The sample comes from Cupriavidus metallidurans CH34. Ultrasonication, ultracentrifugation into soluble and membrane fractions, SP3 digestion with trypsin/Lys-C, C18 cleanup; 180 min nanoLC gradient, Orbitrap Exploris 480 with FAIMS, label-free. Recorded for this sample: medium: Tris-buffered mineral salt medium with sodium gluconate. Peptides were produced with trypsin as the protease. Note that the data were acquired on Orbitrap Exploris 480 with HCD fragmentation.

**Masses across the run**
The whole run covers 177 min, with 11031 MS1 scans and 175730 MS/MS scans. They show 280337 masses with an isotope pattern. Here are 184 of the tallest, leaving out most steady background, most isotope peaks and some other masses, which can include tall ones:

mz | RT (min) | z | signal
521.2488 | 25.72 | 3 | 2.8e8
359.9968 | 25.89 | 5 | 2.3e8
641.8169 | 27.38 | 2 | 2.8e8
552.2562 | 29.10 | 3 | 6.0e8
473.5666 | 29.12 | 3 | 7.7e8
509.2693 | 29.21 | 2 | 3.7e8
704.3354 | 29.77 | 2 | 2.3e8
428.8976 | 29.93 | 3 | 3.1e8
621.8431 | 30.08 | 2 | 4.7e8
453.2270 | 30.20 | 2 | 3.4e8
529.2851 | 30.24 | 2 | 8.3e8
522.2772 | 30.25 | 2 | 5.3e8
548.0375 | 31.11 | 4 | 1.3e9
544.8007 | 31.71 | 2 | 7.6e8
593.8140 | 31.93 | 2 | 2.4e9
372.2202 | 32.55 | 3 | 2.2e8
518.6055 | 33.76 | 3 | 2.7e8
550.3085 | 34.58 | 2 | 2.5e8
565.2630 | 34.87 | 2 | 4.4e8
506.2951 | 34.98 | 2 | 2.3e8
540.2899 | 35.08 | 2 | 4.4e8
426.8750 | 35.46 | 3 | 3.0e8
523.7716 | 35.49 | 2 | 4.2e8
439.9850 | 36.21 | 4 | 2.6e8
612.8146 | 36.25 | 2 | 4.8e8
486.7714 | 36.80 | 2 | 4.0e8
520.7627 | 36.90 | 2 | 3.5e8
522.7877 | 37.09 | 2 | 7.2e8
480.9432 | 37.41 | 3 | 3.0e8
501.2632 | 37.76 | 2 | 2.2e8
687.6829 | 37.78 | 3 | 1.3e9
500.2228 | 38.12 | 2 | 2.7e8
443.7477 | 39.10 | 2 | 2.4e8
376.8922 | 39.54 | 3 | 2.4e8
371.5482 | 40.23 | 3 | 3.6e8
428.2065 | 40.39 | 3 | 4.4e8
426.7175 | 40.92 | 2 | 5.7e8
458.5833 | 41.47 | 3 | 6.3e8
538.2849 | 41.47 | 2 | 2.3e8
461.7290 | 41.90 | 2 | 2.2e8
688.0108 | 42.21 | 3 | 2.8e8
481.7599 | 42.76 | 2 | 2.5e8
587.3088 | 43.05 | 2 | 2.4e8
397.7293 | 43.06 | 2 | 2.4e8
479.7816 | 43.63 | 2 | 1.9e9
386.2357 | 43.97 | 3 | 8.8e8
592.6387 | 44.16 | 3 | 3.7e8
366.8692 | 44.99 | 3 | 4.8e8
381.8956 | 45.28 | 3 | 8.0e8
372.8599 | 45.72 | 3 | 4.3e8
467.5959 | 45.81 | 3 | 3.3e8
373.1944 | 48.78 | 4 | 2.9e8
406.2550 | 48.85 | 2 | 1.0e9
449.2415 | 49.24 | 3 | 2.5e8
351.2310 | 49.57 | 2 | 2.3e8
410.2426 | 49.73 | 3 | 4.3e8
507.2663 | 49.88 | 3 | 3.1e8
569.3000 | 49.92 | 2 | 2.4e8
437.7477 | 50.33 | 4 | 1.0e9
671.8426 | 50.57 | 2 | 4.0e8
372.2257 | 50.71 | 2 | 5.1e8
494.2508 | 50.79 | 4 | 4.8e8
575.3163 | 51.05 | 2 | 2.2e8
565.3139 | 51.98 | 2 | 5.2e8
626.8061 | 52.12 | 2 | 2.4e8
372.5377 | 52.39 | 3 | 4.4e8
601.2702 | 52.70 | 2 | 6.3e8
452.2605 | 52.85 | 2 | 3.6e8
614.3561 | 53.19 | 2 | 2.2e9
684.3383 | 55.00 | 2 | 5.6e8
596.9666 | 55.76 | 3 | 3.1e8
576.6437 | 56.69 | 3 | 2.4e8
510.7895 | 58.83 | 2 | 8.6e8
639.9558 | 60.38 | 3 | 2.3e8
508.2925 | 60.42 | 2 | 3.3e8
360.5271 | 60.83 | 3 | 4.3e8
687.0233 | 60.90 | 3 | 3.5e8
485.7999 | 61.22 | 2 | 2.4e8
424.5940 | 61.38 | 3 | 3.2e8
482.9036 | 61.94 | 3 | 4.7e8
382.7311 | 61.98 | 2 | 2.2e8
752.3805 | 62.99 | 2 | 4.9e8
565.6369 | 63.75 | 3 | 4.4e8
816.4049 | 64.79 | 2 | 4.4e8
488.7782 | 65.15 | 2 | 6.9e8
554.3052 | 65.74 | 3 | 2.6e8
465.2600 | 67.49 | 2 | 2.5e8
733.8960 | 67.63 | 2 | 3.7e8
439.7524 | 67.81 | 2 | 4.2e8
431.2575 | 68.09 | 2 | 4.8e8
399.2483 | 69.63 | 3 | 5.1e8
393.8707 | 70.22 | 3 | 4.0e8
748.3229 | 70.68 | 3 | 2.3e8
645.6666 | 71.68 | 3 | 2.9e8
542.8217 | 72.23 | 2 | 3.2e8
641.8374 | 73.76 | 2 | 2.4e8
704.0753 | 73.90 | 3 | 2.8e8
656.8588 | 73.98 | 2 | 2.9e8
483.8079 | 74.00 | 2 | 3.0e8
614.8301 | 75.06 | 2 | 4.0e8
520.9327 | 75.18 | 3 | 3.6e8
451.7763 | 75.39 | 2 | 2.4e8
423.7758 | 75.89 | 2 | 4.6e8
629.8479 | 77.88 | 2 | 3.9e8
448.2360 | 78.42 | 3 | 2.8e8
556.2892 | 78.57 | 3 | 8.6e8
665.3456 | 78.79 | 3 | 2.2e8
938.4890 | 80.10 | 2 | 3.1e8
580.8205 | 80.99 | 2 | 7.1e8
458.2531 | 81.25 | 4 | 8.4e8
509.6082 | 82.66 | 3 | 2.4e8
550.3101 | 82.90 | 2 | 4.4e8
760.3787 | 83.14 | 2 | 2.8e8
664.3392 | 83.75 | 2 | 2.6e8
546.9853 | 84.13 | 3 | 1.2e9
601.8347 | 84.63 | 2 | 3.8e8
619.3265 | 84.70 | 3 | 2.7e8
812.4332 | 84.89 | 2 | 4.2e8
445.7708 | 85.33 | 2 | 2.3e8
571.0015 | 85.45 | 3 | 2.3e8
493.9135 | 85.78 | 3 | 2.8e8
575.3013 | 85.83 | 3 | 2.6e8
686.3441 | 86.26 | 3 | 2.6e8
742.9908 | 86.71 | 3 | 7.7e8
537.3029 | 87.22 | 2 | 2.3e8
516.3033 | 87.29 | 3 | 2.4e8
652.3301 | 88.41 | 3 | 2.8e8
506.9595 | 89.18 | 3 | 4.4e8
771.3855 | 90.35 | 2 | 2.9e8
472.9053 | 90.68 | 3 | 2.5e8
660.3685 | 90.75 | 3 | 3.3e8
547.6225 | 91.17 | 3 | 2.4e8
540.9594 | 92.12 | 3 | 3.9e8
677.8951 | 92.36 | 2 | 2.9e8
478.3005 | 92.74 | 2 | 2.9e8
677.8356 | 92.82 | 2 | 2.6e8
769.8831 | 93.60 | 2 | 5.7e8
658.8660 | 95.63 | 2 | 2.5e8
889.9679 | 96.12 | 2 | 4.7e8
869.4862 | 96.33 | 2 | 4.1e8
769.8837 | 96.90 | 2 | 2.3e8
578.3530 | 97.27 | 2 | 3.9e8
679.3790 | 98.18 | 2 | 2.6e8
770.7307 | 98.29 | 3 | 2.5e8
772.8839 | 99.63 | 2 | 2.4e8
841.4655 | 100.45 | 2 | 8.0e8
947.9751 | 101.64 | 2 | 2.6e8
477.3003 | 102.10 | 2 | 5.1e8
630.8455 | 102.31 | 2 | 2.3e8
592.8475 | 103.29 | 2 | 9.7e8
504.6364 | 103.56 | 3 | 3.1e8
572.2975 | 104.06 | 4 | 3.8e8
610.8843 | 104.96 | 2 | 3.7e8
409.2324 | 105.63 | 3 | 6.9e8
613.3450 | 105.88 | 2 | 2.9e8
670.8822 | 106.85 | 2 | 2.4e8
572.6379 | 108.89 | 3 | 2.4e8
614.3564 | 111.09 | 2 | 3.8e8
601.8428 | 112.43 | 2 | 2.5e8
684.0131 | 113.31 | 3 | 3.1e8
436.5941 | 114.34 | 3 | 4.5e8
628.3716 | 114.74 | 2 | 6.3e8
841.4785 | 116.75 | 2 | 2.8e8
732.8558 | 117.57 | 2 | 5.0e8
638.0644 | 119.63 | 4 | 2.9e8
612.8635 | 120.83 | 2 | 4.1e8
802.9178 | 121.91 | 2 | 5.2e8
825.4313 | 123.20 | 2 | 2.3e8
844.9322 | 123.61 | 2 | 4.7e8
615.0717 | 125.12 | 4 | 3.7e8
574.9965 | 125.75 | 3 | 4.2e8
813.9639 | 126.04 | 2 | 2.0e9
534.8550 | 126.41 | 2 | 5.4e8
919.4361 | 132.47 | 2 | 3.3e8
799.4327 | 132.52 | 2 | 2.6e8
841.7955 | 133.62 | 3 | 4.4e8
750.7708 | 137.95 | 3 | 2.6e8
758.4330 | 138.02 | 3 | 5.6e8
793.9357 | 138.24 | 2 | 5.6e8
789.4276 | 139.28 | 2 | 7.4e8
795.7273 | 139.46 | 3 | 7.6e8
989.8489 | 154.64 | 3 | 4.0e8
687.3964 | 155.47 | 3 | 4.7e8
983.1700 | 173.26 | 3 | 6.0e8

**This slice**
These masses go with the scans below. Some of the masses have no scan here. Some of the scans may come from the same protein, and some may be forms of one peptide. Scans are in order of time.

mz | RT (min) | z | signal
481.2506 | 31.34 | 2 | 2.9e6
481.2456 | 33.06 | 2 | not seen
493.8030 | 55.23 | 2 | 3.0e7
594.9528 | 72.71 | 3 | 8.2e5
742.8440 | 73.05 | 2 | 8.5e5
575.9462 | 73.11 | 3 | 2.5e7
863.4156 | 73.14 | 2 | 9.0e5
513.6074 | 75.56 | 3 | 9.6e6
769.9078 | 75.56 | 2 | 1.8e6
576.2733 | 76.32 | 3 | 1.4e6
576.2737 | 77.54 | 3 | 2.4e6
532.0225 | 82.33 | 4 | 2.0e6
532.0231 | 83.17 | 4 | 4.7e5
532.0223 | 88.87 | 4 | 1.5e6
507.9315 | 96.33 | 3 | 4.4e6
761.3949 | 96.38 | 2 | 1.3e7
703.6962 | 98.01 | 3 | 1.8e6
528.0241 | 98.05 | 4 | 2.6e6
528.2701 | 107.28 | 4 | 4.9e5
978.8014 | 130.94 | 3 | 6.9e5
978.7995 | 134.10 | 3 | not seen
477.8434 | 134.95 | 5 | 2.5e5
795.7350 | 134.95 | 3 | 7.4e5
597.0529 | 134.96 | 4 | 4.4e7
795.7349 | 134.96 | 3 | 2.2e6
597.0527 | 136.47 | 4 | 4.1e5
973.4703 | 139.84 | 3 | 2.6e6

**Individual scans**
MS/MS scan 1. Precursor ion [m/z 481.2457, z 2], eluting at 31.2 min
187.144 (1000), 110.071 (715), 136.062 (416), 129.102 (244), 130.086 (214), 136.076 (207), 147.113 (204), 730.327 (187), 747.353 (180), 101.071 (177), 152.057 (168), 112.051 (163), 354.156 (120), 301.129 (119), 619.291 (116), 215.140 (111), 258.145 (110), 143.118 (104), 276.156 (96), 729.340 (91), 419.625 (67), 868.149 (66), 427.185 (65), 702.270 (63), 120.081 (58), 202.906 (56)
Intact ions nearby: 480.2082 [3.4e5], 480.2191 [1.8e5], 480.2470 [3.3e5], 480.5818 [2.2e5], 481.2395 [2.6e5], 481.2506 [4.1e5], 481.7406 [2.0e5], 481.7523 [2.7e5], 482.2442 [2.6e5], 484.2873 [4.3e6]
Interpreted peaks:
ion	m/z
y1 +K	147.113
y2 +E	276.156
y5 +DDI	619.291
y6 +Q	747.353
b2 +TL	215.140
y1-H2O	129.102
y1-NH3	130.086
y2-H2O	258.145
y6-H2O	729.340
y6-NH3	730.327
a2	187.144
immonium Q	101.071
Best candidate: TLQDDIEK
Estimated confidence: high

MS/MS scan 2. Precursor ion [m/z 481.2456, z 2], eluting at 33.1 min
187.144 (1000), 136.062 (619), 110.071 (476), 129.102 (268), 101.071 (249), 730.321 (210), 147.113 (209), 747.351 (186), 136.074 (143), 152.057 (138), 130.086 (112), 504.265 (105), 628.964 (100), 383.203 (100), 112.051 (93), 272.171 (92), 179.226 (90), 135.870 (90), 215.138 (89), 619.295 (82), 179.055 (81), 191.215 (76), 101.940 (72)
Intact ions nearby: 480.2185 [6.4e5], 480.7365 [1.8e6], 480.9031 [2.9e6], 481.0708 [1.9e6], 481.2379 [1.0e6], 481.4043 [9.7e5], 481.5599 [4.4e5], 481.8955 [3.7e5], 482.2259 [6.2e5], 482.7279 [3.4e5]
Same precursor as scan 1, but 2 min later. Recurring here: that scan's b2, y1, y5 and y6.
Interpreted peaks:
ion	m/z
y1 +K	147.113
y4 +DIE	504.265
y5 +D	619.295
y6 +Q	747.351
b2 +TL	215.138
y1-H2O	129.102
y1-NH3	130.086
y6-NH3	730.321
a2	187.144
immonium Q	101.071
Best candidate: TLQDDIEK
Estimated confidence: high

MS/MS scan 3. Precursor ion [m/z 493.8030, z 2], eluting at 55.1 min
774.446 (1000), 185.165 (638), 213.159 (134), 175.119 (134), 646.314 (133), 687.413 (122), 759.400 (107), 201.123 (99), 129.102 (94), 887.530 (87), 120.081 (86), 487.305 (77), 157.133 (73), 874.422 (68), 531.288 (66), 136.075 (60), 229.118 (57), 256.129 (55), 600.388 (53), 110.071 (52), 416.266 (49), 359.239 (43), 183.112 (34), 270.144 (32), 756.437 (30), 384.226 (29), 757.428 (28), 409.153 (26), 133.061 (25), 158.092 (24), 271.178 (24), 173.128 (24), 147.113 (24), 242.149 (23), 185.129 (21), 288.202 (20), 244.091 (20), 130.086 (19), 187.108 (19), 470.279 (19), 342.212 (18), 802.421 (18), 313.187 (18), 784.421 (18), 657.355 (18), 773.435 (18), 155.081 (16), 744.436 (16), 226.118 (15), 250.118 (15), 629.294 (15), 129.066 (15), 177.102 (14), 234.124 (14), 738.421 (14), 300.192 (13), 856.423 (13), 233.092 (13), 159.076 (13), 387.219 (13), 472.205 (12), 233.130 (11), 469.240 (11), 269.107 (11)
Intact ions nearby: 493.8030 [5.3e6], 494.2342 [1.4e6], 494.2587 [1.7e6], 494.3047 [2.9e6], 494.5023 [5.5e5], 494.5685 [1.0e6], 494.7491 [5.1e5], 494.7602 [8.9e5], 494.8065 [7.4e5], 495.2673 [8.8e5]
Interpreted peaks:
ion	m/z
y1 +R	175.119
y2 +L	288.202
y3 +A	359.239
y5 +IQ	600.388
y6 +S	687.413
y7 +S	774.446
y8 +I	887.530
b2 +VI	213.159
b3 +S	300.192
b4 +S	387.219
y1-NH3	158.092
y2-NH3	271.178
y3-NH3	342.212
y7-H2O	756.437
a2	185.165
int(AL-CO)	157.133
int(IS-CO)	173.128
int(IS-H2O)	183.112
int(AL)	185.129
int(IS)	201.123
int(IQ)	242.149
int(IQA)	313.187
Best candidate: VISSIQALR
Estimated confidence: high

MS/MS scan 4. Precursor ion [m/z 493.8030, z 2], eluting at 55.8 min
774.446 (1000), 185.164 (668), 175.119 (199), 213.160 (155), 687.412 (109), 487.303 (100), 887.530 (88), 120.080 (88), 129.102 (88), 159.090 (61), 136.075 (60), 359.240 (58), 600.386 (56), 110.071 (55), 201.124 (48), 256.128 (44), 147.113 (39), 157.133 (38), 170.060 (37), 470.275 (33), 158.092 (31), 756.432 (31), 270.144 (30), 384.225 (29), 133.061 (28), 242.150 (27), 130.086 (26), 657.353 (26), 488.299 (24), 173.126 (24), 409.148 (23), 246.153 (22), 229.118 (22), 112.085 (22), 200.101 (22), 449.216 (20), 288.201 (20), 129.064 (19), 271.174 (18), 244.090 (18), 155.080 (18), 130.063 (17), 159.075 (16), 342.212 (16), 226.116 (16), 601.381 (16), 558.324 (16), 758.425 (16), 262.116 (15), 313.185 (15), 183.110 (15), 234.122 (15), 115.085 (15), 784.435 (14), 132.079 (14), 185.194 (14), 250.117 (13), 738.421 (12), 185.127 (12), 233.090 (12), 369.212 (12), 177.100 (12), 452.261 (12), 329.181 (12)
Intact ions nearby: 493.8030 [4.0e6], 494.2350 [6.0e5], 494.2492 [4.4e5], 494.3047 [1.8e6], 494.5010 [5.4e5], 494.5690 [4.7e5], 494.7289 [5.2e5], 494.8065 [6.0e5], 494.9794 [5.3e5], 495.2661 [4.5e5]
The same precursor as scan 3. Shared peaks include that scan's b2, y1, y2, y3, y5, y6, y7 and y8.
Interpreted peaks:
ion	m/z
y1 +R	175.119
y2 +L	288.201
y3 +A	359.240
y4 +Q	487.303
y5 +I	600.386
y6 +S	687.412
y7 +S	774.446
y8 +I	887.530
b2 +VI	213.160
y1-NH3	158.092
y2-NH3	271.174
y3-NH3	342.212
y4-NH3	470.275
y7-H2O	756.432
b4-H2O	369.212
a2	185.164
int(AL-CO)	157.133
int(IS-CO)	173.126
int(AL)	185.127
int(QA)	200.101
int(IS)	201.124
int(IQ)	242.150
int(IQA)	313.185
int(SIQ)	329.181
immonium R-NH3	112.085
Best candidate: VISSIQALR
Estimated confidence: high

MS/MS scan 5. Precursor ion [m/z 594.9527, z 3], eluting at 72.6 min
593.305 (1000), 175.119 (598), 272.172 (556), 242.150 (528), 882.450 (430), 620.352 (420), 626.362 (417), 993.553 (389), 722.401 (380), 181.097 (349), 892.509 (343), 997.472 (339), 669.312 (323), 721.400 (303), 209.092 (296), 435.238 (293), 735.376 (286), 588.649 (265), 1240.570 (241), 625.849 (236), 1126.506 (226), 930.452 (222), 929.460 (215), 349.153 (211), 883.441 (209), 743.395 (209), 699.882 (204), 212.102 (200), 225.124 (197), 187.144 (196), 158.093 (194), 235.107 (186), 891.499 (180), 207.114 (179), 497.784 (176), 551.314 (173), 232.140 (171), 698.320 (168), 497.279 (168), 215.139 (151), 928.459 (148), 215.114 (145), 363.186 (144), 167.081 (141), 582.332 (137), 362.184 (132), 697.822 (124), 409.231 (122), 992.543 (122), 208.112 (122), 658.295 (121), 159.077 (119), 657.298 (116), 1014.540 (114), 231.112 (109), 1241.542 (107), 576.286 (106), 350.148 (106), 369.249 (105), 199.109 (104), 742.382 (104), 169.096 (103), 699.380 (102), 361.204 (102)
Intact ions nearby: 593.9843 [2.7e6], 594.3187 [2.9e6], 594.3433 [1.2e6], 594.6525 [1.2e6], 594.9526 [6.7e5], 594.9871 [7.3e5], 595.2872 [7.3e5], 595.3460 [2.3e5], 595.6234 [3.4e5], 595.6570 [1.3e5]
Interpreted peaks:
ion	m/z
y1 +R	175.119
y2 +P	272.172
y3 +Y	435.238
y4 +K[Carbamidomethyl]	620.352
y5 +D	735.376
y6 +F	882.450
y7 +D	997.472
y8 +E	1126.506
y9 +N	1240.570
y10++ +P	669.312
y11++ +G	697.822
b2 +LQ	242.150
y1-NH3	158.093
b2-NH3	225.124
y11++ isotope	698.320
Best candidate: LQFGPNEDFDK[Carbamidomethyl]YPR
Estimated confidence: fairly high

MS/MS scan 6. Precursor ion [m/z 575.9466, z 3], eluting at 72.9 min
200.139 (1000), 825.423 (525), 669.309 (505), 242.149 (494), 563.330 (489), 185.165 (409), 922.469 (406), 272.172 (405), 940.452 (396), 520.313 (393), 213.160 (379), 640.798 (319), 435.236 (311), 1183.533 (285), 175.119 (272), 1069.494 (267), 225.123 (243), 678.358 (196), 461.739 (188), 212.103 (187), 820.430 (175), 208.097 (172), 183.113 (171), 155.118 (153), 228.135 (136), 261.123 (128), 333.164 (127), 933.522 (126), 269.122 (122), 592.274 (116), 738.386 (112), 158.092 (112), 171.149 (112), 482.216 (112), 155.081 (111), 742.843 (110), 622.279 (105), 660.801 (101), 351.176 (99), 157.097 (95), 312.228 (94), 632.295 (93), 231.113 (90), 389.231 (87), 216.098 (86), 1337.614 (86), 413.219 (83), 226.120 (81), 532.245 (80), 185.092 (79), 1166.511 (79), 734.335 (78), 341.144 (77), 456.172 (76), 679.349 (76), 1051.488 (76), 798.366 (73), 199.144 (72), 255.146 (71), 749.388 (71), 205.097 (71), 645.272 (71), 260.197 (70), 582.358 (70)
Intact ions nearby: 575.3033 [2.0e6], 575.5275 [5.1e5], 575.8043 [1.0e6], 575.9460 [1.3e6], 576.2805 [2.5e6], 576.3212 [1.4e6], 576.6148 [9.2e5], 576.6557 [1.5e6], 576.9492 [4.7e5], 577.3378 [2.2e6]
Relative to scan 5, this peptide measures about 57.02 Da lighter. Recurring here: that scan's b2, y1, y2 and y3. Shifted by that mass: scan 5's y4 to 563.330, y5 to 678.358, y6 to 825.423, y7 to 940.452, y8 to 1069.494.
Interpreted peaks:
ion	m/z
y1 +R	175.119
y2 +P	272.172
y3 +Y	435.236
y4 +K	563.330
y5 +D	678.358
y6 +F	825.423
y6++	413.219
y7 +D	940.452
y8 +E	1069.494
y9 +N	1183.533
y9++	592.274
y10++ +P	640.798
y11 +G	1337.614
y11++	669.309
y12++ +F	742.843
b2 +LQ	242.149
y1-NH3	158.092
y2-NH3	255.146
y8-H2O	1051.488
y9-NH3	1166.511
y11-NH3++	660.801
y12-NH3++	734.335
y13-NH3++	798.366
b2-NH3	225.123
int(GP)	155.081
int(FG)	205.097
int(PN)	212.103
int(YP)	261.123
int(GPN)	269.122
int(PNE)	341.144
int(PNED)	456.172
Best candidate: LQFGPNEDFDKYPR
Estimated confidence: high

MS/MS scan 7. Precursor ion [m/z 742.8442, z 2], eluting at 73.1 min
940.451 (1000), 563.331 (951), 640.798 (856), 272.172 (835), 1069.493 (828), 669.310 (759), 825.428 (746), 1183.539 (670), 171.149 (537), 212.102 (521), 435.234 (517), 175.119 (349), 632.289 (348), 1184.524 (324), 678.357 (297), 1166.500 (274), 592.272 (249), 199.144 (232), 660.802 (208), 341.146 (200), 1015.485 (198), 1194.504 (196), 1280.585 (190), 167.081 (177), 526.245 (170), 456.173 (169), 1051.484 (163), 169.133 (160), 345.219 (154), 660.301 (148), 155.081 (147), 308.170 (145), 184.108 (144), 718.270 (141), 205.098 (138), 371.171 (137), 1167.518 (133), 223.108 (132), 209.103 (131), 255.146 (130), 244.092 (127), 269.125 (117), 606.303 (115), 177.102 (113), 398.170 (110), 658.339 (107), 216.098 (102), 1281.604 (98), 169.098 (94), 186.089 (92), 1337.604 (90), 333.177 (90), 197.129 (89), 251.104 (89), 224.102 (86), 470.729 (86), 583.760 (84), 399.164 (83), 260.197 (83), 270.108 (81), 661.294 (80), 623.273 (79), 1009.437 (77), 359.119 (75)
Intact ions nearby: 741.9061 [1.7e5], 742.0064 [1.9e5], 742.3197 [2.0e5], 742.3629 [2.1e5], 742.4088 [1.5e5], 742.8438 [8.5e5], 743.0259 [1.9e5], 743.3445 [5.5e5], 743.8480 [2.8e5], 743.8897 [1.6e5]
Against scan 6, the neutral mass is about 241.14 Da lighter. Recurring here: that scan's y6, y7, y8, y9, y9++, y10++, y11 and y11++.
Interpreted peaks:
ion	m/z
y1 +R	175.119
y2 +P	272.172
y3 +Y	435.234
y4 +K	563.331
y5 +D	678.357
y6 +F	825.428
y7 +D	940.451
y7++	470.729
y8 +E	1069.493
y9 +N	1183.539
y9++	592.272
y10 +P	1280.585
y10++	640.798
y11 +G	1337.604
y11++	669.310
b2 +FG	205.098
y2-NH3	255.146
y8-H2O	1051.484
y8-H2O++	526.245
y9-NH3	1166.500
y9-NH3++	583.760
y10-NH3++	632.289
y11-H2O++	660.301
y11-NH3++	660.802
b4-NH3	399.164
a2	177.102
int(GP)	155.081
int(PN-CO)	184.108
int(PN)	212.102
int(NE-CO)	216.098
int(NE)	244.092
int(GPN)	269.125
int(PNE)	341.146
int(NED)	359.119
int(GPNE)	398.170
int(PNED)	456.173
int(PNEDFD)	718.270
Best candidate: FGPNEDFDKYPR
Estimated confidence: high

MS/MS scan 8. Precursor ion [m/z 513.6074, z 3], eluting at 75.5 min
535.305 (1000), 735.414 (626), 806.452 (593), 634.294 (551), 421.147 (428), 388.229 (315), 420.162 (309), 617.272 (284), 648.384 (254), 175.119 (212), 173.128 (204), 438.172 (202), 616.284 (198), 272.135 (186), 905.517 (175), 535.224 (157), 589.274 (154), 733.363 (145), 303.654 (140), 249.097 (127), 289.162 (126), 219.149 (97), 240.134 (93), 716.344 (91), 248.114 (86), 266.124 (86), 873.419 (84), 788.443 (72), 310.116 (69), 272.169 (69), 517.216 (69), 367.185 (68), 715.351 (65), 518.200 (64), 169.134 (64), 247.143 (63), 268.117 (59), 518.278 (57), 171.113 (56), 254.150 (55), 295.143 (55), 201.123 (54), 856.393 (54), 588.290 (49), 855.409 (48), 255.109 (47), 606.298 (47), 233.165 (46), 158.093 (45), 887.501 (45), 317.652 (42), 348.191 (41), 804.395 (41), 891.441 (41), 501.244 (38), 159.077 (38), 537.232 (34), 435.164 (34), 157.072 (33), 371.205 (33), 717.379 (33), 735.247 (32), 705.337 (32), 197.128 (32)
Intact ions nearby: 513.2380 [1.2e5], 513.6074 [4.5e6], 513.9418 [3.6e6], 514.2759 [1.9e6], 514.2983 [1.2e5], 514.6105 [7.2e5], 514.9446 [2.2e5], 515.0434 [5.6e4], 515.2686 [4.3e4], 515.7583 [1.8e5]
Interpreted peaks:
ion	m/z
y1 +R	175.119
y2 +N	289.162
y3 +V	388.229
y4 +F	535.305
y5 +I	648.384
y6 +S	735.414
y7 +A	806.452
y8 +V	905.517
b2 +QH	266.124
b4 +GD	438.172
b5 +P	535.224
b5++	268.117
b6 +V	634.294
b6++	317.652
b7 +V	733.363
b7++	367.185
b8 +A	804.395
y1-NH3	158.093
y2-NH3	272.135
y3-NH3	371.205
y4-NH3	518.278
y7-H2O	788.443
y8-H2O	887.501
b2-H2O	248.114
b2-NH3	249.097
b4-H2O	420.162
b4-NH3	421.147
b5-H2O	517.216
b5-NH3	518.200
b6-H2O	616.284
b6-NH3	617.272
b7-H2O	715.351
b9-H2O	873.419
a6	606.298
int(AS)	159.077
int(PV-CO)	169.134
int(VA)	171.113
int(SI-CO)	173.128
int(PV)	197.128
int(SI)	201.123
int(FV-CO)	219.149
int(FV)	247.143
int(HGD)	310.116
int(SIF)	348.191
Best candidate: QHGDPVVASIFVNR
Estimated confidence: high

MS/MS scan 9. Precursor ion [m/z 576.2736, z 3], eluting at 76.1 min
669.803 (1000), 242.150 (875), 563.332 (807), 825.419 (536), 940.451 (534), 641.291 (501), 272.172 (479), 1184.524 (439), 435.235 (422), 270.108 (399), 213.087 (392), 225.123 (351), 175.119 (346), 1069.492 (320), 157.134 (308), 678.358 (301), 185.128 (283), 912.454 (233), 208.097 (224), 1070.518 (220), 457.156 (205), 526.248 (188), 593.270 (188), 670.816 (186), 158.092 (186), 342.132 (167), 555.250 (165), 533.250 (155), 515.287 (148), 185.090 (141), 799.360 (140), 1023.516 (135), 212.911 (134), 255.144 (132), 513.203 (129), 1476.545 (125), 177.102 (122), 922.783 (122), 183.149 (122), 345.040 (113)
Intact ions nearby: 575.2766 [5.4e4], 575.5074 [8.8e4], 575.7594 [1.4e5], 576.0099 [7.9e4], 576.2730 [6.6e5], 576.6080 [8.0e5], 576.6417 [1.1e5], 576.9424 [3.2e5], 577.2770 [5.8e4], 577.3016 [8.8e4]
Against scan 6, this peptide measures about 0.98 Da heavier. Recurring here: that scan's y1, y2, y3, y4, y5, y6, y7 and y8. Moved by the same mass, divided by the ion's charge: that scan's y9 to 1184.524, y10++ to 641.291, y11++ to 669.803.
Interpreted peaks:
ion	m/z
y1 +R	175.119
y2 +P	272.172
y3 +Y	435.235
y4 +K	563.332
y5 +D	678.358
y6 +F	825.419
y7 +D	940.451
y8 +E	1069.492
y9 +N[Deamidated]	1184.524
y10++ +P	641.291
y11++ +G	669.803
b2 +LQ	242.150
y1-NH3	158.092
y2-NH3	255.144
y8-H2O++	526.248
b2-NH3	225.123
int(PN[Deamidated])	213.087
int(GPN[Deamidated])	270.108
int(PN[Deamidated]E)	342.132
int(PN[Deamidated]ED)	457.156
Best candidate: LQFGPN[Deamidated]EDFDKYPR
Estimated confidence: high

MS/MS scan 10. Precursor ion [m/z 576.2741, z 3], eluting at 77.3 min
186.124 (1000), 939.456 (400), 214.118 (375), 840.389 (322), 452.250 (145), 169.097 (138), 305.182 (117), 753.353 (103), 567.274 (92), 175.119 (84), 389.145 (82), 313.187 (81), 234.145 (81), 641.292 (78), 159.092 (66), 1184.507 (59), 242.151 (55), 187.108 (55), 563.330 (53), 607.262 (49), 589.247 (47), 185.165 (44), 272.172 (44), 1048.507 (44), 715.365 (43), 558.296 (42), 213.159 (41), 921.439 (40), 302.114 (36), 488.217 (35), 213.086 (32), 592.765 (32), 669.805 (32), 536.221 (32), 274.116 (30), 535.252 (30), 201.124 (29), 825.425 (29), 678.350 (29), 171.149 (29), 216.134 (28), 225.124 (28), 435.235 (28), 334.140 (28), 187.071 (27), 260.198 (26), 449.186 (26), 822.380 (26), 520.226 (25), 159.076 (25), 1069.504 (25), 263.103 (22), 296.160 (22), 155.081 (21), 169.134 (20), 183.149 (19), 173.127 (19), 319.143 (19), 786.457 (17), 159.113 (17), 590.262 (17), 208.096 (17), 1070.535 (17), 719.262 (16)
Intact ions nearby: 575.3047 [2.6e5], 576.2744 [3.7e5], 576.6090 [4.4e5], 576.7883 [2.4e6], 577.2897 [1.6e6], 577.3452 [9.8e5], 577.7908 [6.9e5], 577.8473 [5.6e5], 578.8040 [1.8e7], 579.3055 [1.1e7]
Same precursor as scan 9. Recurring here: that scan's y2, y3, y4, y5, y6, y8, y10++ and y11++.
Interpreted peaks:
ion	m/z
y1 +R	175.119
y2 +P	272.172
y3 +Y	435.235
y4 +K	563.330
y5 +D	678.350
y6 +F	825.425
y8 +ED	1069.504
y8++	535.252
y9++ +N[Deamidated]	592.765
y10++ +P	641.292
y11++ +G	669.805
b2 +LQ	242.151
b2-NH3	225.124
Best candidate: LQFGPN[Deamidated]EDFDKYPR
Estimated confidence: fairly high

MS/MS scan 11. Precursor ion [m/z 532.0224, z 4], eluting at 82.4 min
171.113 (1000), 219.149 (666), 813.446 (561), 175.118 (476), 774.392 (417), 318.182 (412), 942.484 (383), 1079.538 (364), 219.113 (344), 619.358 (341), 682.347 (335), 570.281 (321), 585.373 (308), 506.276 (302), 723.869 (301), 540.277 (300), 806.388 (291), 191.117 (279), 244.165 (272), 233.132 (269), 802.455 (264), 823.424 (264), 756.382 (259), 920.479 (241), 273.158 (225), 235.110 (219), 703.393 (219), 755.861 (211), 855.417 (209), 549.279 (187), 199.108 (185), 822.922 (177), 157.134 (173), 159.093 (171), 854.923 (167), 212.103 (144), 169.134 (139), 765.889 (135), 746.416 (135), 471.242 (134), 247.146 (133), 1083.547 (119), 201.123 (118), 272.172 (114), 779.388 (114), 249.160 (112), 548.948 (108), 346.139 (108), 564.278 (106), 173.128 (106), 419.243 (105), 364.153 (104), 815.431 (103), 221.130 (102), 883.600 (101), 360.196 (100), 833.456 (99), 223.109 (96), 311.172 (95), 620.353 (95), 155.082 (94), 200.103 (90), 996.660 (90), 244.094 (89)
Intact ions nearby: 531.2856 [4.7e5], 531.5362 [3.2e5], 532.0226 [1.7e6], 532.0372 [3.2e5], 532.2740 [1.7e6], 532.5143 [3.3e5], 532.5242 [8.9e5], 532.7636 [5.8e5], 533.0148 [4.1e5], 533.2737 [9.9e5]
Interpreted peaks:
ion	m/z
y1 +R	175.118
y3 +LM	419.243
y4 +S	506.276
y5 +L	619.358
y7 +GH	813.446
y8 +E	942.484
y9 +H	1079.538
y9++	540.277
y12++ +GNL	682.347
y13++ +M[Oxidation]	755.861
y14++ +T	806.388
y15++ +P	854.923
y15+++	570.281
b2 +VA	171.113
b3 +F	318.182
y13-CH4SO++	723.869
y14-CH4SO++	774.392
y15-CH4SO++	822.922
y15-CH4SO++ isotope	823.424
y15++ isotope	855.417
Best candidate: VAFVPTM[Oxidation]GNLHEGHLSLMR
Estimated confidence: high

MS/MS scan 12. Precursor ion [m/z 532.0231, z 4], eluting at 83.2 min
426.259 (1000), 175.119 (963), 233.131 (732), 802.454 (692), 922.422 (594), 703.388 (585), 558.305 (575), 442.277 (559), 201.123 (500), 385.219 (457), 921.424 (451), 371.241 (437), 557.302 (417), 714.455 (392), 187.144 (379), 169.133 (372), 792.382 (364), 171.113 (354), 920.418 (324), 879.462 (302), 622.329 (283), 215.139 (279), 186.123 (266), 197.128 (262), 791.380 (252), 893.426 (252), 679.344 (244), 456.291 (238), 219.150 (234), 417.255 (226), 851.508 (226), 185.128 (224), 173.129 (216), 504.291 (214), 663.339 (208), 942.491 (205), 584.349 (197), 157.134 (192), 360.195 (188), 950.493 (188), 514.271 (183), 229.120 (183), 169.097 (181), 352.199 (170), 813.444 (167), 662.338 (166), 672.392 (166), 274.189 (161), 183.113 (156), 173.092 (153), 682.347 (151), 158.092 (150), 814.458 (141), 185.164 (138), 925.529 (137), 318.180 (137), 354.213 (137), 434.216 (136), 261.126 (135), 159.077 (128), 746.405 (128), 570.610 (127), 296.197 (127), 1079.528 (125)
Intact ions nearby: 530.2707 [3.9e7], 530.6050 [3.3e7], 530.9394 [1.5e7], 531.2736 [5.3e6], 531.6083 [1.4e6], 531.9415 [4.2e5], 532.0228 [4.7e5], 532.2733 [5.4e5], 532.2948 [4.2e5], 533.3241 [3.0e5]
The same precursor as scan 11. The peaks in common include that scan's b2, b3, y1, y7, y8, y9 and y12++.
Interpreted peaks:
ion	m/z
y1 +R	175.119
y7	813.444
y8 +E	942.491
y9 +H	1079.528
y12++ +GNL	682.347
b2 +VA	171.113
b3 +F	318.180
b4 +V	417.255
y1-NH3	158.092
Best candidate: VAFVPTM[Oxidation]GNLHEGHLSLMR
Estimated confidence: fairly high

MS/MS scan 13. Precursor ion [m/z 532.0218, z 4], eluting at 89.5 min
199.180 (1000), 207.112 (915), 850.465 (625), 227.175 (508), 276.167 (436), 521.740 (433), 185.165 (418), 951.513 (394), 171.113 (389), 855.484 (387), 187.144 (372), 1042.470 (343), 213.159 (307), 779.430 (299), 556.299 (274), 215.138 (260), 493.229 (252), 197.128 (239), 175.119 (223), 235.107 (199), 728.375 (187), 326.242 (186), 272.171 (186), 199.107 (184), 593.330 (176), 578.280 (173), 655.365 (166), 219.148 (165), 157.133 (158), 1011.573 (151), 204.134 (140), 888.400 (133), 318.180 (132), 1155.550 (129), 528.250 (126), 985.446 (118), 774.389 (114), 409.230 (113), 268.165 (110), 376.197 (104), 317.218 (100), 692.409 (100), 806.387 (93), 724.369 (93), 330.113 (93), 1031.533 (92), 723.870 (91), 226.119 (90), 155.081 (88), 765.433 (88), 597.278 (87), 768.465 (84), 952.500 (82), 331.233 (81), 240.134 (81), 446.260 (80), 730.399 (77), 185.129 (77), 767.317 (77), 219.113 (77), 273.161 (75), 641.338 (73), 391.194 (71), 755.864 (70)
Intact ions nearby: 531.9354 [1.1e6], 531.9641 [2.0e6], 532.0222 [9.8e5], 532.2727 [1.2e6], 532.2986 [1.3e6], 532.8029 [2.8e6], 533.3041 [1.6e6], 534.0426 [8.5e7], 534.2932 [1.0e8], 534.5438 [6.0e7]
The same precursor as scan 11, but 7 min later. A modification may sit on another residue here, which would move the fragments between the two sites. Shared peaks include scan 11's b2, b3, y1, y13++ and y14++.
Interpreted peaks:
ion	m/z
y1 +R	175.119
y13++	755.864
y14++ +T	806.387
b2 +VA	171.113
b3 +F	318.180
y7-CH4SO	765.433
y9-CH4SO	1031.533
y13-CH4SO++	723.870
y14-CH4SO++	774.389
b7-H2O	728.375
y13-CH4SO++ isotope	724.369
Best candidate: VAFVPTMGNLHEGHLSLM[Oxidation]R
Estimated confidence: medium
Close rivals: VAFVPTM[Oxidation]GNLHEGHLSLMR (very low)
The doubt is over which residue is modified.
Probable co-eluting peptide: LIVIIGPC[Carbamidomethyl]SIHDTR, charge 3, m/z 531.96; its peaks: b2 227.175, y2 276.167, b3 326.242, y3 391.194, y4 528.250, y5 641.338, y7 888.400, y8 985.446, y9 1042.470, y10 1155.550

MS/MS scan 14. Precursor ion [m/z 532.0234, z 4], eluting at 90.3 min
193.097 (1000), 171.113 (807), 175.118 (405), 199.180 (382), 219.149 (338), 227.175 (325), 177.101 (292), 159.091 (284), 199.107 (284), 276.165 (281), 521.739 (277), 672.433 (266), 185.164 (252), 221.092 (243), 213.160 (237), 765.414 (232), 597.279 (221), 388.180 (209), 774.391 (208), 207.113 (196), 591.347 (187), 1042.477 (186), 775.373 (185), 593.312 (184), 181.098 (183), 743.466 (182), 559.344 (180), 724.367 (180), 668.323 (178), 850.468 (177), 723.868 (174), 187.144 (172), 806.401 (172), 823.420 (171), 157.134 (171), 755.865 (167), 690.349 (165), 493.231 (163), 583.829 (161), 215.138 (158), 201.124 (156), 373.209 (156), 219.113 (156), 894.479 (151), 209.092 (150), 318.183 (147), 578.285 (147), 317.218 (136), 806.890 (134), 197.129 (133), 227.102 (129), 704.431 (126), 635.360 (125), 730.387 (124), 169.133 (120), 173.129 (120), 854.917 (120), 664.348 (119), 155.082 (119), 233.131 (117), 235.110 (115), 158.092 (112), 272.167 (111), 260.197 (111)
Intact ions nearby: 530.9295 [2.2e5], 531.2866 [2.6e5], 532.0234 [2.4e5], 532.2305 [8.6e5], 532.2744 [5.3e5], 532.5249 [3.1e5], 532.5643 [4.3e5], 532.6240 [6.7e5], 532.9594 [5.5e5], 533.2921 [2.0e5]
Same precursor as scan 12, but 7 min later. A modification may sit on another residue here, which would move the fragments between the two sites. Shared peaks include that scan's b2, b3 and y1.
Interpreted peaks:
ion	m/z
y1 +R	175.118
y5	635.360
y12++	690.349
y13++ +M	755.865
y14++ +T	806.401
y15++ +P	854.917
b2 +VA	171.113
b3 +F	318.183
y1-NH3	158.092
y8-CH4SO	894.479
y13-CH4SO++	723.868
y14-CH4SO++	774.391
b13-H2O++	668.323
y13-CH4SO++ isotope	724.367
Best candidate: VAFVPTMGNLHEGHLSLM[Oxidation]R
Estimated confidence: fairly high

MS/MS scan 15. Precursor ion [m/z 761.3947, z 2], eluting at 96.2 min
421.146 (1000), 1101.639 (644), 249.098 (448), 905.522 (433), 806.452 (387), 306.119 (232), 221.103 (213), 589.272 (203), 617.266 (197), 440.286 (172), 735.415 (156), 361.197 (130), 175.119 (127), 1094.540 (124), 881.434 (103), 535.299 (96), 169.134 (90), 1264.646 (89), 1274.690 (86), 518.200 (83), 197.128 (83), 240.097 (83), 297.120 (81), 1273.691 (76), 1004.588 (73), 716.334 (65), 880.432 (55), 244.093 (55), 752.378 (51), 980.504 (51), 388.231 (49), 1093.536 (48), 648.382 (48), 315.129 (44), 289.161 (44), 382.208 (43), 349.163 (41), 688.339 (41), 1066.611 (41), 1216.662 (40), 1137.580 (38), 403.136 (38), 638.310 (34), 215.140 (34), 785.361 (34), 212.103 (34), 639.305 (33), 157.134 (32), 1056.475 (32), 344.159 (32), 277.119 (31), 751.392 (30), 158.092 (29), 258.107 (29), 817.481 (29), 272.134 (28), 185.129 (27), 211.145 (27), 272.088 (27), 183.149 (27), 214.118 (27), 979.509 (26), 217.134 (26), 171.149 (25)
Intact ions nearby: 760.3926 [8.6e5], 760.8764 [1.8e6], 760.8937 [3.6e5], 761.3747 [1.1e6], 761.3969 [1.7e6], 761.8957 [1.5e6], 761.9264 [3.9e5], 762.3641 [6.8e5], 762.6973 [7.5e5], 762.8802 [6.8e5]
Against scan 8, the neutral mass is about 17.03 Da lighter. Recurring here: scan 8's y1, y2, y3, y4, y5, y6, y7 and y8. Moved by the same mass: that scan's b2 to 249.098, b4 to 421.146, b5 to 518.200, b6 to 617.266, b7 to 716.334.
Interpreted peaks:
ion	m/z
y1 +R	175.119
y2 +N	289.161
y3 +V	388.231
y4 +F	535.299
y5 +I	648.382
y6 +S	735.415
y7 +A	806.452
y8 +V	905.522
y9 +V	1004.588
y10 +P	1101.639
y11 +D	1216.662
y12 +G	1273.691
b2 +[Gln->pyro-Glu]-QH	249.098
b3 +G	306.119
b4 +D	421.146
b5 +P	518.200
b6 +V	617.266
b7 +V	716.334
y1-NH3	158.092
y2-NH3	272.134
b4-H2O	403.136
a2	221.103
a6	589.272
a7	688.339
int(PV-CO)	169.134
int(PV)	197.128
int(VN)	214.118
y12 isotope	1274.690
Best candidate: [Gln->pyro-Glu]-QHGDPVVASIFVNR
Estimated confidence: high
Probable co-eluting peptide: EQGINVEIYNWR, charge 2, m/z 760.87; its peaks: b2 258.107, b3 315.129, y2 361.197, y5 751.392, y6 880.432, y8 1093.536

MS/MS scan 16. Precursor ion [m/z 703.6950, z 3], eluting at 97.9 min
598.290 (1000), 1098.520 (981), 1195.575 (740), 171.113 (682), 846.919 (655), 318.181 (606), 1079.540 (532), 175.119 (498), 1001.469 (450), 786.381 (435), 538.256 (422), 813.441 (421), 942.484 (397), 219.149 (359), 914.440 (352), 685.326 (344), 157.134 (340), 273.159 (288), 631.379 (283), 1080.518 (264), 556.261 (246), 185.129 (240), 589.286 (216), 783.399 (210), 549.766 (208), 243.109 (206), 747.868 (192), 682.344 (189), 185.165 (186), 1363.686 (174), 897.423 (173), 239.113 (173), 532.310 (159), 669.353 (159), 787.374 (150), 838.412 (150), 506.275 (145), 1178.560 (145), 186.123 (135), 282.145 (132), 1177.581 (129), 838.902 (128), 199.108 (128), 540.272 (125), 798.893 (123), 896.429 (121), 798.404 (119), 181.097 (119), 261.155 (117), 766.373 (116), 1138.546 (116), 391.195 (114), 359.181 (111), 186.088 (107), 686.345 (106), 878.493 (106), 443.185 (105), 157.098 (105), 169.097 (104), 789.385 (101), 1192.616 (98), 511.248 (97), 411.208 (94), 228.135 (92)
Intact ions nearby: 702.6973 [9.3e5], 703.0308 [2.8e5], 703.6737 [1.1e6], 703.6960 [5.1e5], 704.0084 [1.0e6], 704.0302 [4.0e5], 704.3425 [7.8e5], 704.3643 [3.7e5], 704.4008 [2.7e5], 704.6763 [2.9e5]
Relative to scan 11, the neutral mass is about 16.00 Da lighter. The peaks in common include that scan's b3, y1, y4, y7, y8, y9, y9++ and y12++. Moved by the same mass, divided by the ion's charge: that scan's y13++ to 747.868, y15++ to 846.919.
Interpreted peaks:
ion	m/z
y1 +R	175.119
y4 +SLM	506.275
y7 +GHL	813.441
y8 +E	942.484
y9 +H	1079.540
y9++	540.272
y10 +L	1192.616
y12 +GN	1363.686
y12++	682.344
y13++ +M	747.868
y15++ +PT	846.919
b2 +VA	171.113
b3 +F	318.181
y14-H2O++	789.385
y15-NH3++	838.412
Best candidate: VAFVPTMGNLHEGHLSLMR
Estimated confidence: high

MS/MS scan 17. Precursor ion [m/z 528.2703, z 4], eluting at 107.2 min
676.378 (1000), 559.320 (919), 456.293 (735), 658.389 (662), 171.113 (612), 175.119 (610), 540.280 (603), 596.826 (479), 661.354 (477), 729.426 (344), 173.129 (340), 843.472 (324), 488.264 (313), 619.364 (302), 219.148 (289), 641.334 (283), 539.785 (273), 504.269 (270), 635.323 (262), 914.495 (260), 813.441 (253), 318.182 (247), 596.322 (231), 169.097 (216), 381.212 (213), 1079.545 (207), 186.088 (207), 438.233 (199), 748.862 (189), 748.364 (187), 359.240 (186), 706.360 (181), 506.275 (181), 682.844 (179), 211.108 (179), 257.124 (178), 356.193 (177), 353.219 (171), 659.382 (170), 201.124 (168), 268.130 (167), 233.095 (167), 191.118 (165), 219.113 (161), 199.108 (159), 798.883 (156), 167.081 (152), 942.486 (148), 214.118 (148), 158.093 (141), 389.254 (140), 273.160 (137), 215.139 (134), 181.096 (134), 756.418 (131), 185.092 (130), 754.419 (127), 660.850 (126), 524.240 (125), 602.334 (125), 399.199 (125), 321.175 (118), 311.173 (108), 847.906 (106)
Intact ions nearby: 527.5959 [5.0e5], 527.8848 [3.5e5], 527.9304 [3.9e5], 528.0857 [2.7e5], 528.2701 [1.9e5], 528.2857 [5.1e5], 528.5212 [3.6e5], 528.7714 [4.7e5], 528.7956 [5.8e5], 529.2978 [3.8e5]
Relative to scan 16, the neutral mass is about 0.99 Da heavier. Recurring here: scan 16's b2, b3, y1, y4, y7, y8, y9 and y9++. Moved by the same mass, divided by the ion's charge: scan 16's y12++ to 682.844, y13++ to 748.364.
Interpreted peaks:
ion	m/z
y1 +R	175.119
y4 +SLM	506.275
y5 +L	619.364
y6 +H	756.418
y7 +G	813.441
y8 +E	942.486
y9 +H	1079.545
y9++	540.280
y10++ +L	596.826
y12++ +GN[Deamidated]	682.844
y13++ +M	748.364
y14++ +T	798.883
b2 +VA	171.113
b3 +F	318.182
y1-NH3	158.093
y4-H2O	488.264
y5-NH3	602.334
y13++ isotope	748.862
Best candidate: VAFVPTMGN[Deamidated]LHEGHLSLMR
Estimated confidence: fairly high

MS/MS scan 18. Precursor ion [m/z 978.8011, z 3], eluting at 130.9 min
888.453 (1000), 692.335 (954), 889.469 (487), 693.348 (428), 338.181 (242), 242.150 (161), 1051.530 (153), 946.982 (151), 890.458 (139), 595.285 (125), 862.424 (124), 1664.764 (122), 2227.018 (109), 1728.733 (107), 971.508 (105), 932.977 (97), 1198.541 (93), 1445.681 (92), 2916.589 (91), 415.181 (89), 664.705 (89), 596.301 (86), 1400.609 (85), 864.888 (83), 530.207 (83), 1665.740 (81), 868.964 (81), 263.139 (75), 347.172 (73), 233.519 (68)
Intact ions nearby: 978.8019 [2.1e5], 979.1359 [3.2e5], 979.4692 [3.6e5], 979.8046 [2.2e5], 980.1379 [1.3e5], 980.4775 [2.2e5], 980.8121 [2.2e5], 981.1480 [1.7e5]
Interpreted peaks:
ion	m/z
y2 +YR	338.181
y4 +QE	595.285
y5 +P	692.335
y7 +PV	888.453
y8 +Y	1051.530
y9 +M[Oxidation]	1198.541
y11 +SD	1400.609
b2 +LQ	242.150
b6-H2O	596.301
b9-H2O	971.508
int(VY)	263.139
int(PTES)	415.181
int(PTESD)	530.207
Best candidate: LQSEGVYVLFAPTESDM[Oxidation]YPVPQEYR
Estimated confidence: fairly high

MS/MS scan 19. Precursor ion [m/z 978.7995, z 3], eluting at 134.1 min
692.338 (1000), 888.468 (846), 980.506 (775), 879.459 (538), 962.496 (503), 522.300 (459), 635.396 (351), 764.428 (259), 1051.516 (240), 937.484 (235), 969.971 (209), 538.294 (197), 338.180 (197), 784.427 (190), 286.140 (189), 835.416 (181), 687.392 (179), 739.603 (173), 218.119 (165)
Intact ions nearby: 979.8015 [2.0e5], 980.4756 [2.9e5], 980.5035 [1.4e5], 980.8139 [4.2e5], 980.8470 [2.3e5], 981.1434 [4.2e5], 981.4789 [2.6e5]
Same precursor as scan 18, but 3 min later. The peaks in common include scan 18's y2, y5, y7 and y8.
Interpreted peaks:
ion	m/z
y2 +YR	338.180
y5 +PQE	692.338
y7 +PV	888.468
y8 +Y	1051.516
int(EGV)	286.140
Best candidate: LQSEGVYVLFAPTESDM[Oxidation]YPVPQEYR
Estimated confidence: low

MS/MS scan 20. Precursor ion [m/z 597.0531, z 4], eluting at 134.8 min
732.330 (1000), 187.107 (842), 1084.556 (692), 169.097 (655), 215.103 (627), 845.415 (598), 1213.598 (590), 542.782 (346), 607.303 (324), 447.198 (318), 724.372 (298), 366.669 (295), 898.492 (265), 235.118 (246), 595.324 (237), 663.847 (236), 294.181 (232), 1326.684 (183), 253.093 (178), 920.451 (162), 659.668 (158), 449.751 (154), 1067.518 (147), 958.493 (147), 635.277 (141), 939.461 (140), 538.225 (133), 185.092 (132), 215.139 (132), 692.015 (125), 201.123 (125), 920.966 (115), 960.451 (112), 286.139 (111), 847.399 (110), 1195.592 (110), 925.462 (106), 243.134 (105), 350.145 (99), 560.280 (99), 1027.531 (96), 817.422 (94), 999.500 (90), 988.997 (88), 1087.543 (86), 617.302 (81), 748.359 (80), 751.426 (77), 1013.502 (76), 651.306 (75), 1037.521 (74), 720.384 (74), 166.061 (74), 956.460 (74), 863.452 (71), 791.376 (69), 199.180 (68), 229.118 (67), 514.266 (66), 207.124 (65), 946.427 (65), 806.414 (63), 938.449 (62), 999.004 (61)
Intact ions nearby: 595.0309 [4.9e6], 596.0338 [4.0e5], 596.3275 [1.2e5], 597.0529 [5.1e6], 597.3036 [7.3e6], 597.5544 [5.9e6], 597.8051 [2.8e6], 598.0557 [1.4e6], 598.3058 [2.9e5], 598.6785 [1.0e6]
Interpreted peaks:
ion	m/z
y2 +FK	294.181
y5 +PGF	595.324
y6 +R	751.426
y7 +F	898.492
y7++	449.751
y8 +E	1027.531
y8++	514.266
y9 +G	1084.556
y9++	542.782
y10 +E	1213.598
y10++	607.303
y11 +L	1326.684
y11++	663.847
y12++ +I	720.384
y14++ +GD	806.414
y17++ +HDL	988.997
y17+++	659.668
y18++ +P	1037.521
y18+++	692.015
y19+++ +P	724.372
b2 +VD	215.103
b9	946.427
y10-H2O	1195.592
a2	187.107
int(DL-CO)	201.123
int(PH-CO)	207.124
int(LE-CO)	215.139
int(DL)	229.118
int(PH)	235.118
int(LE)	243.134
int(HD)	253.093
int(DLG)	286.139
int(PHD)	350.145
int(DPPH)	447.198
int(PPHDL)	560.280
int(PPHDLG)	617.302
int(PHDLGD)	635.277
Best candidate: VDPPHDLGDILEGEFRPGFFK
Estimated confidence: high

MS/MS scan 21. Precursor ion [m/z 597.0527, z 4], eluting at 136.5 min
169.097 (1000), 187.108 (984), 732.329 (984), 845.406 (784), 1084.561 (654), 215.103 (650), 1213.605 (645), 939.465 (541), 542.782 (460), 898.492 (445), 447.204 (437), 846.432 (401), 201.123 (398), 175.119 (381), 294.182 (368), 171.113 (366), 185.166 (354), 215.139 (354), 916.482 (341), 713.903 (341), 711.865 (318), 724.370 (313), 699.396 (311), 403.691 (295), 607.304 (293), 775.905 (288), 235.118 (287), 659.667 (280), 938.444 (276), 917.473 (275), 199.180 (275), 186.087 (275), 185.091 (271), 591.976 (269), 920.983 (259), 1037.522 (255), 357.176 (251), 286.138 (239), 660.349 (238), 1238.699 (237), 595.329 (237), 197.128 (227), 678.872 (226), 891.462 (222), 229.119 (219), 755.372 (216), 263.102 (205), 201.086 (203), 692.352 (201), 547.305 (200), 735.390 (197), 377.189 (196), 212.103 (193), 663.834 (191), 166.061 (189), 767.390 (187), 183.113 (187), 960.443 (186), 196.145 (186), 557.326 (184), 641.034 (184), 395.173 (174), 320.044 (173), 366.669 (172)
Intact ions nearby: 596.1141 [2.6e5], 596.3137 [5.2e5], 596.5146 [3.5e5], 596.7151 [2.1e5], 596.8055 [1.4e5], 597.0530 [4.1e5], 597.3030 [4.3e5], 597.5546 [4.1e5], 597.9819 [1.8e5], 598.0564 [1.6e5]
The same precursor as scan 20, but 2 min later. The peaks in common include that scan's y7, y9, y9++, y10, y10++, y17+++, y18++ and y19+++.
Interpreted peaks:
ion	m/z
y2 +FK	294.182
y5 +PGF	595.329
y7 +FR	898.492
y9 +GE	1084.561
y9++	542.782
y10 +E	1213.605
y10++	607.304
y17+++	659.667
y18++ +P	1037.522
y19+++ +P	724.370
b2 +VD	215.103
a2	187.108
int(DLG)	286.138
Best candidate: VDPPHDLGDILEGEFRPGFFK
Estimated confidence: fairly high

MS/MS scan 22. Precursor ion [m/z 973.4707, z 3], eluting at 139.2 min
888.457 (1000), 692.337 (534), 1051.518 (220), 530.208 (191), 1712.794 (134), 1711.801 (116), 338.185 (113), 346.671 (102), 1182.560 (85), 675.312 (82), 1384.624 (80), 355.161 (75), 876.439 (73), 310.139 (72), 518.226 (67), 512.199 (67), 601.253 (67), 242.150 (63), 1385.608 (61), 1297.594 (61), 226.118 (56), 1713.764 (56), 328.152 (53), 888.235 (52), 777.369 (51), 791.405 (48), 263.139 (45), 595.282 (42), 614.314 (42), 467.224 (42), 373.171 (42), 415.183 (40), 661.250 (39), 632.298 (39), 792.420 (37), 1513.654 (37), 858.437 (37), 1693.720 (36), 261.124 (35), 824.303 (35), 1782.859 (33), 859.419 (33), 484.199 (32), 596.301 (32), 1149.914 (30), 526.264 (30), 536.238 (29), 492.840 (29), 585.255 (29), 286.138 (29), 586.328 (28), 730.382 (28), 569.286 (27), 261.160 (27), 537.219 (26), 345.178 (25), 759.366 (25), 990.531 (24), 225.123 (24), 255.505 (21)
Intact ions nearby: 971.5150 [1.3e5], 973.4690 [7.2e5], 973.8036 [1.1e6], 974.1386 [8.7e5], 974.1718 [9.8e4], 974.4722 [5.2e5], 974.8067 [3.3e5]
Compared with scan 18, the neutral mass is about 15.99 Da lighter. The peaks in common include scan 18's b2, y2, y4, y5, y7 and y8. Moved by the same mass: that scan's y9 to 1182.560, y11 to 1384.624.
Interpreted peaks:
ion	m/z
y2 +YR	338.185
y3 +E	467.224
y4 +Q	595.282
y5 +P	692.337
y5++	346.671
y6 +V	791.405
y7 +P	888.457
y8 +Y	1051.518
y8++	526.264
y9 +M	1182.560
y10 +D	1297.594
y11 +S	1384.624
y12 +E	1513.654
b2 +LQ	242.150
b6	614.314
b7 +Y	777.369
b8 +V	876.439
y5-NH3	675.312
b2-NH3	225.123
b6-H2O	596.301
b7-H2O	759.366
b8-H2O	858.437
b8-NH3	859.419
int(PQ)	226.118
int(YP)	261.124
int(LF)	261.160
int(VY)	263.139
int(EGV)	286.138
int(PTE-H2O)	310.139
int(PTE)	328.152
int(PQE)	355.161
int(SEGV)	373.171
int(PTES)	415.183
int(PQEY)	518.226
int(PTESD)	530.208
int(PTESDM)	661.250
Best candidate: LQSEGVYVLFAPTESDMYPVPQEYR
Estimated confidence: high

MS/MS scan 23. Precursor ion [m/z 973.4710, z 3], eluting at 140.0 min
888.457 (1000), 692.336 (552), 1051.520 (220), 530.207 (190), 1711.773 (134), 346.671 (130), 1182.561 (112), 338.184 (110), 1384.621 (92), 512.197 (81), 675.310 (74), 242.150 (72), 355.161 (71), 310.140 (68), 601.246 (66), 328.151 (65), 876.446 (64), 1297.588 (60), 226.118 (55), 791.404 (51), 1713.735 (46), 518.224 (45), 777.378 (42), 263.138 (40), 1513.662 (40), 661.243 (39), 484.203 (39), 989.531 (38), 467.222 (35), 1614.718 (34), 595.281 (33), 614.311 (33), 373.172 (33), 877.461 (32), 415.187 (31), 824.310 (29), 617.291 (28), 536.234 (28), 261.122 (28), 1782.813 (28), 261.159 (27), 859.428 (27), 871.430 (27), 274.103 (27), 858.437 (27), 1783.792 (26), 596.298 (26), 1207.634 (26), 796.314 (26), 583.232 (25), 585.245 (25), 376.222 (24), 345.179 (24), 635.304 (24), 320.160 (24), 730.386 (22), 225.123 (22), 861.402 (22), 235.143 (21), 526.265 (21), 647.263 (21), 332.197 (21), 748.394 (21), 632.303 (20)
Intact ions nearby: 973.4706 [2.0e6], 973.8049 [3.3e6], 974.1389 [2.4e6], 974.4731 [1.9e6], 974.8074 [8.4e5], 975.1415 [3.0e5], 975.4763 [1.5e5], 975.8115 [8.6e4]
Same precursor as scan 22. Recurring here: scan 22's y6, y7, y8, y8++, y9, y10, y11 and y12.
Interpreted peaks:
ion	m/z
y2 +YR	338.184
y3 +E	467.222
y4 +Q	595.281
y5 +P	692.336
y5++	346.671
y6 +V	791.404
y7 +P	888.457
y8 +Y	1051.520
y8++	526.265
y9 +M	1182.561
y10 +D	1297.588
y11 +S	1384.621
y12 +E	1513.662
y13 +T	1614.718
y14 +P	1711.773
y15 +A	1782.813
b2 +LQ	242.150
b6	614.311
b7 +Y	777.378
b8 +V	876.446
b9 +L	989.531
b11 +FA	1207.634
y5-NH3	675.310
y7-NH3	871.430
b2-NH3	225.123
b6-H2O	596.298
b8-H2O	858.437
int(PQ)	226.118
int(VY-CO)	235.143
int(YP)	261.122
int(LF)	261.159
int(VY)	263.138
int(SEG)	274.103
int(PTE-H2O)	310.140
int(GVY)	320.160
int(PTE)	328.151
int(LFA)	332.197
int(PQE)	355.161
int(SEGV)	373.172
int(YVL)	376.222
int(PQEY)	518.224
int(PTESD)	530.207
Best candidate: LQSEGVYVLFAPTESDMYPVPQEYR
Estimated confidence: high

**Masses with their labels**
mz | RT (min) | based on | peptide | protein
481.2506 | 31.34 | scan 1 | TLQDDIEK | panC
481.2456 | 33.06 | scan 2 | TLQDDIEK | panC
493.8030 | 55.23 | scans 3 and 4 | VISSIQALR | panC
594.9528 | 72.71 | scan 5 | LQFGPNEDFDK[Carbamidomethyl]YPR | panC
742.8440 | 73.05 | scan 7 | FGPNEDFDKYPR | panC
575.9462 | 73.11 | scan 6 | LQFGPNEDFDKYPR | panC
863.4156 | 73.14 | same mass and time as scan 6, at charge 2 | LQFGPNEDFDKYPR | panC
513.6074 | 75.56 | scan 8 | QHGDPVVASIFVNR | panC
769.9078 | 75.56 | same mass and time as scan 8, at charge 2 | QHGDPVVASIFVNR | panC
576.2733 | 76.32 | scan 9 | LQFGPN[Deamidated]EDFDKYPR | panC
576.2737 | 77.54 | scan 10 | LQFGPN[Deamidated]EDFDKYPR | panC
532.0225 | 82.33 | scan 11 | VAFVPTM[Oxidation]GNLHEGHLSLMR | panC
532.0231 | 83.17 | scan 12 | VAFVPTM[Oxidation]GNLHEGHLSLMR | panC
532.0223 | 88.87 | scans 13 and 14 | VAFVPTMGNLHEGHLSLM[Oxidation]R | panC
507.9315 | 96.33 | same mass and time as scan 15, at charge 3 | [Gln->pyro-Glu]-QHGDPVVASIFVNR | panC
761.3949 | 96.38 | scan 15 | [Gln->pyro-Glu]-QHGDPVVASIFVNR | panC
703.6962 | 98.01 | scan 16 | VAFVPTMGNLHEGHLSLMR | panC
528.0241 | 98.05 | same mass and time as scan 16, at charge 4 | VAFVPTMGNLHEGHLSLMR | panC
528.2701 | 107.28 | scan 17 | VAFVPTMGN[Deamidated]LHEGHLSLMR | panC
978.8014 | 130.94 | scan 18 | LQSEGVYVLFAPTESDM[Oxidation]YPVPQEYR | panC
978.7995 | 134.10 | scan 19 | LQSEGVYVLFAPTESDM[Oxidation]YPVPQEYR (uncertain) | panC, if the peptide is right
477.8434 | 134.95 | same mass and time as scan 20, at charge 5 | VDPPHDLGDILEGEFRPGFFK | panC
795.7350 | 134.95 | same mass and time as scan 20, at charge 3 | VDPPHDLGDILEGEFRPGFFK | panC
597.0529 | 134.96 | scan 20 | VDPPHDLGDILEGEFRPGFFK | panC
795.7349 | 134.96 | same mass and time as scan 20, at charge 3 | VDPPHDLGDILEGEFRPGFFK | panC
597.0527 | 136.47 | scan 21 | VDPPHDLGDILEGEFRPGFFK | panC
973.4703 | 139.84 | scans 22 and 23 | LQSEGVYVLFAPTESDMYPVPQEYR | panC

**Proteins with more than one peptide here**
- Scans 1, 2, 3, 4, 5, 6, 7, 8, 9, 10, 11, 12, 13, 14, 15, 16, 17, 18, 20, 21, 22 and 23: 8 peptides of Pantothenate synthetase (panC, Q1LJM9). These scans cover residues 3-11, 20-38 and 42-123 of its 280 residues. Scan 19 may belong here too.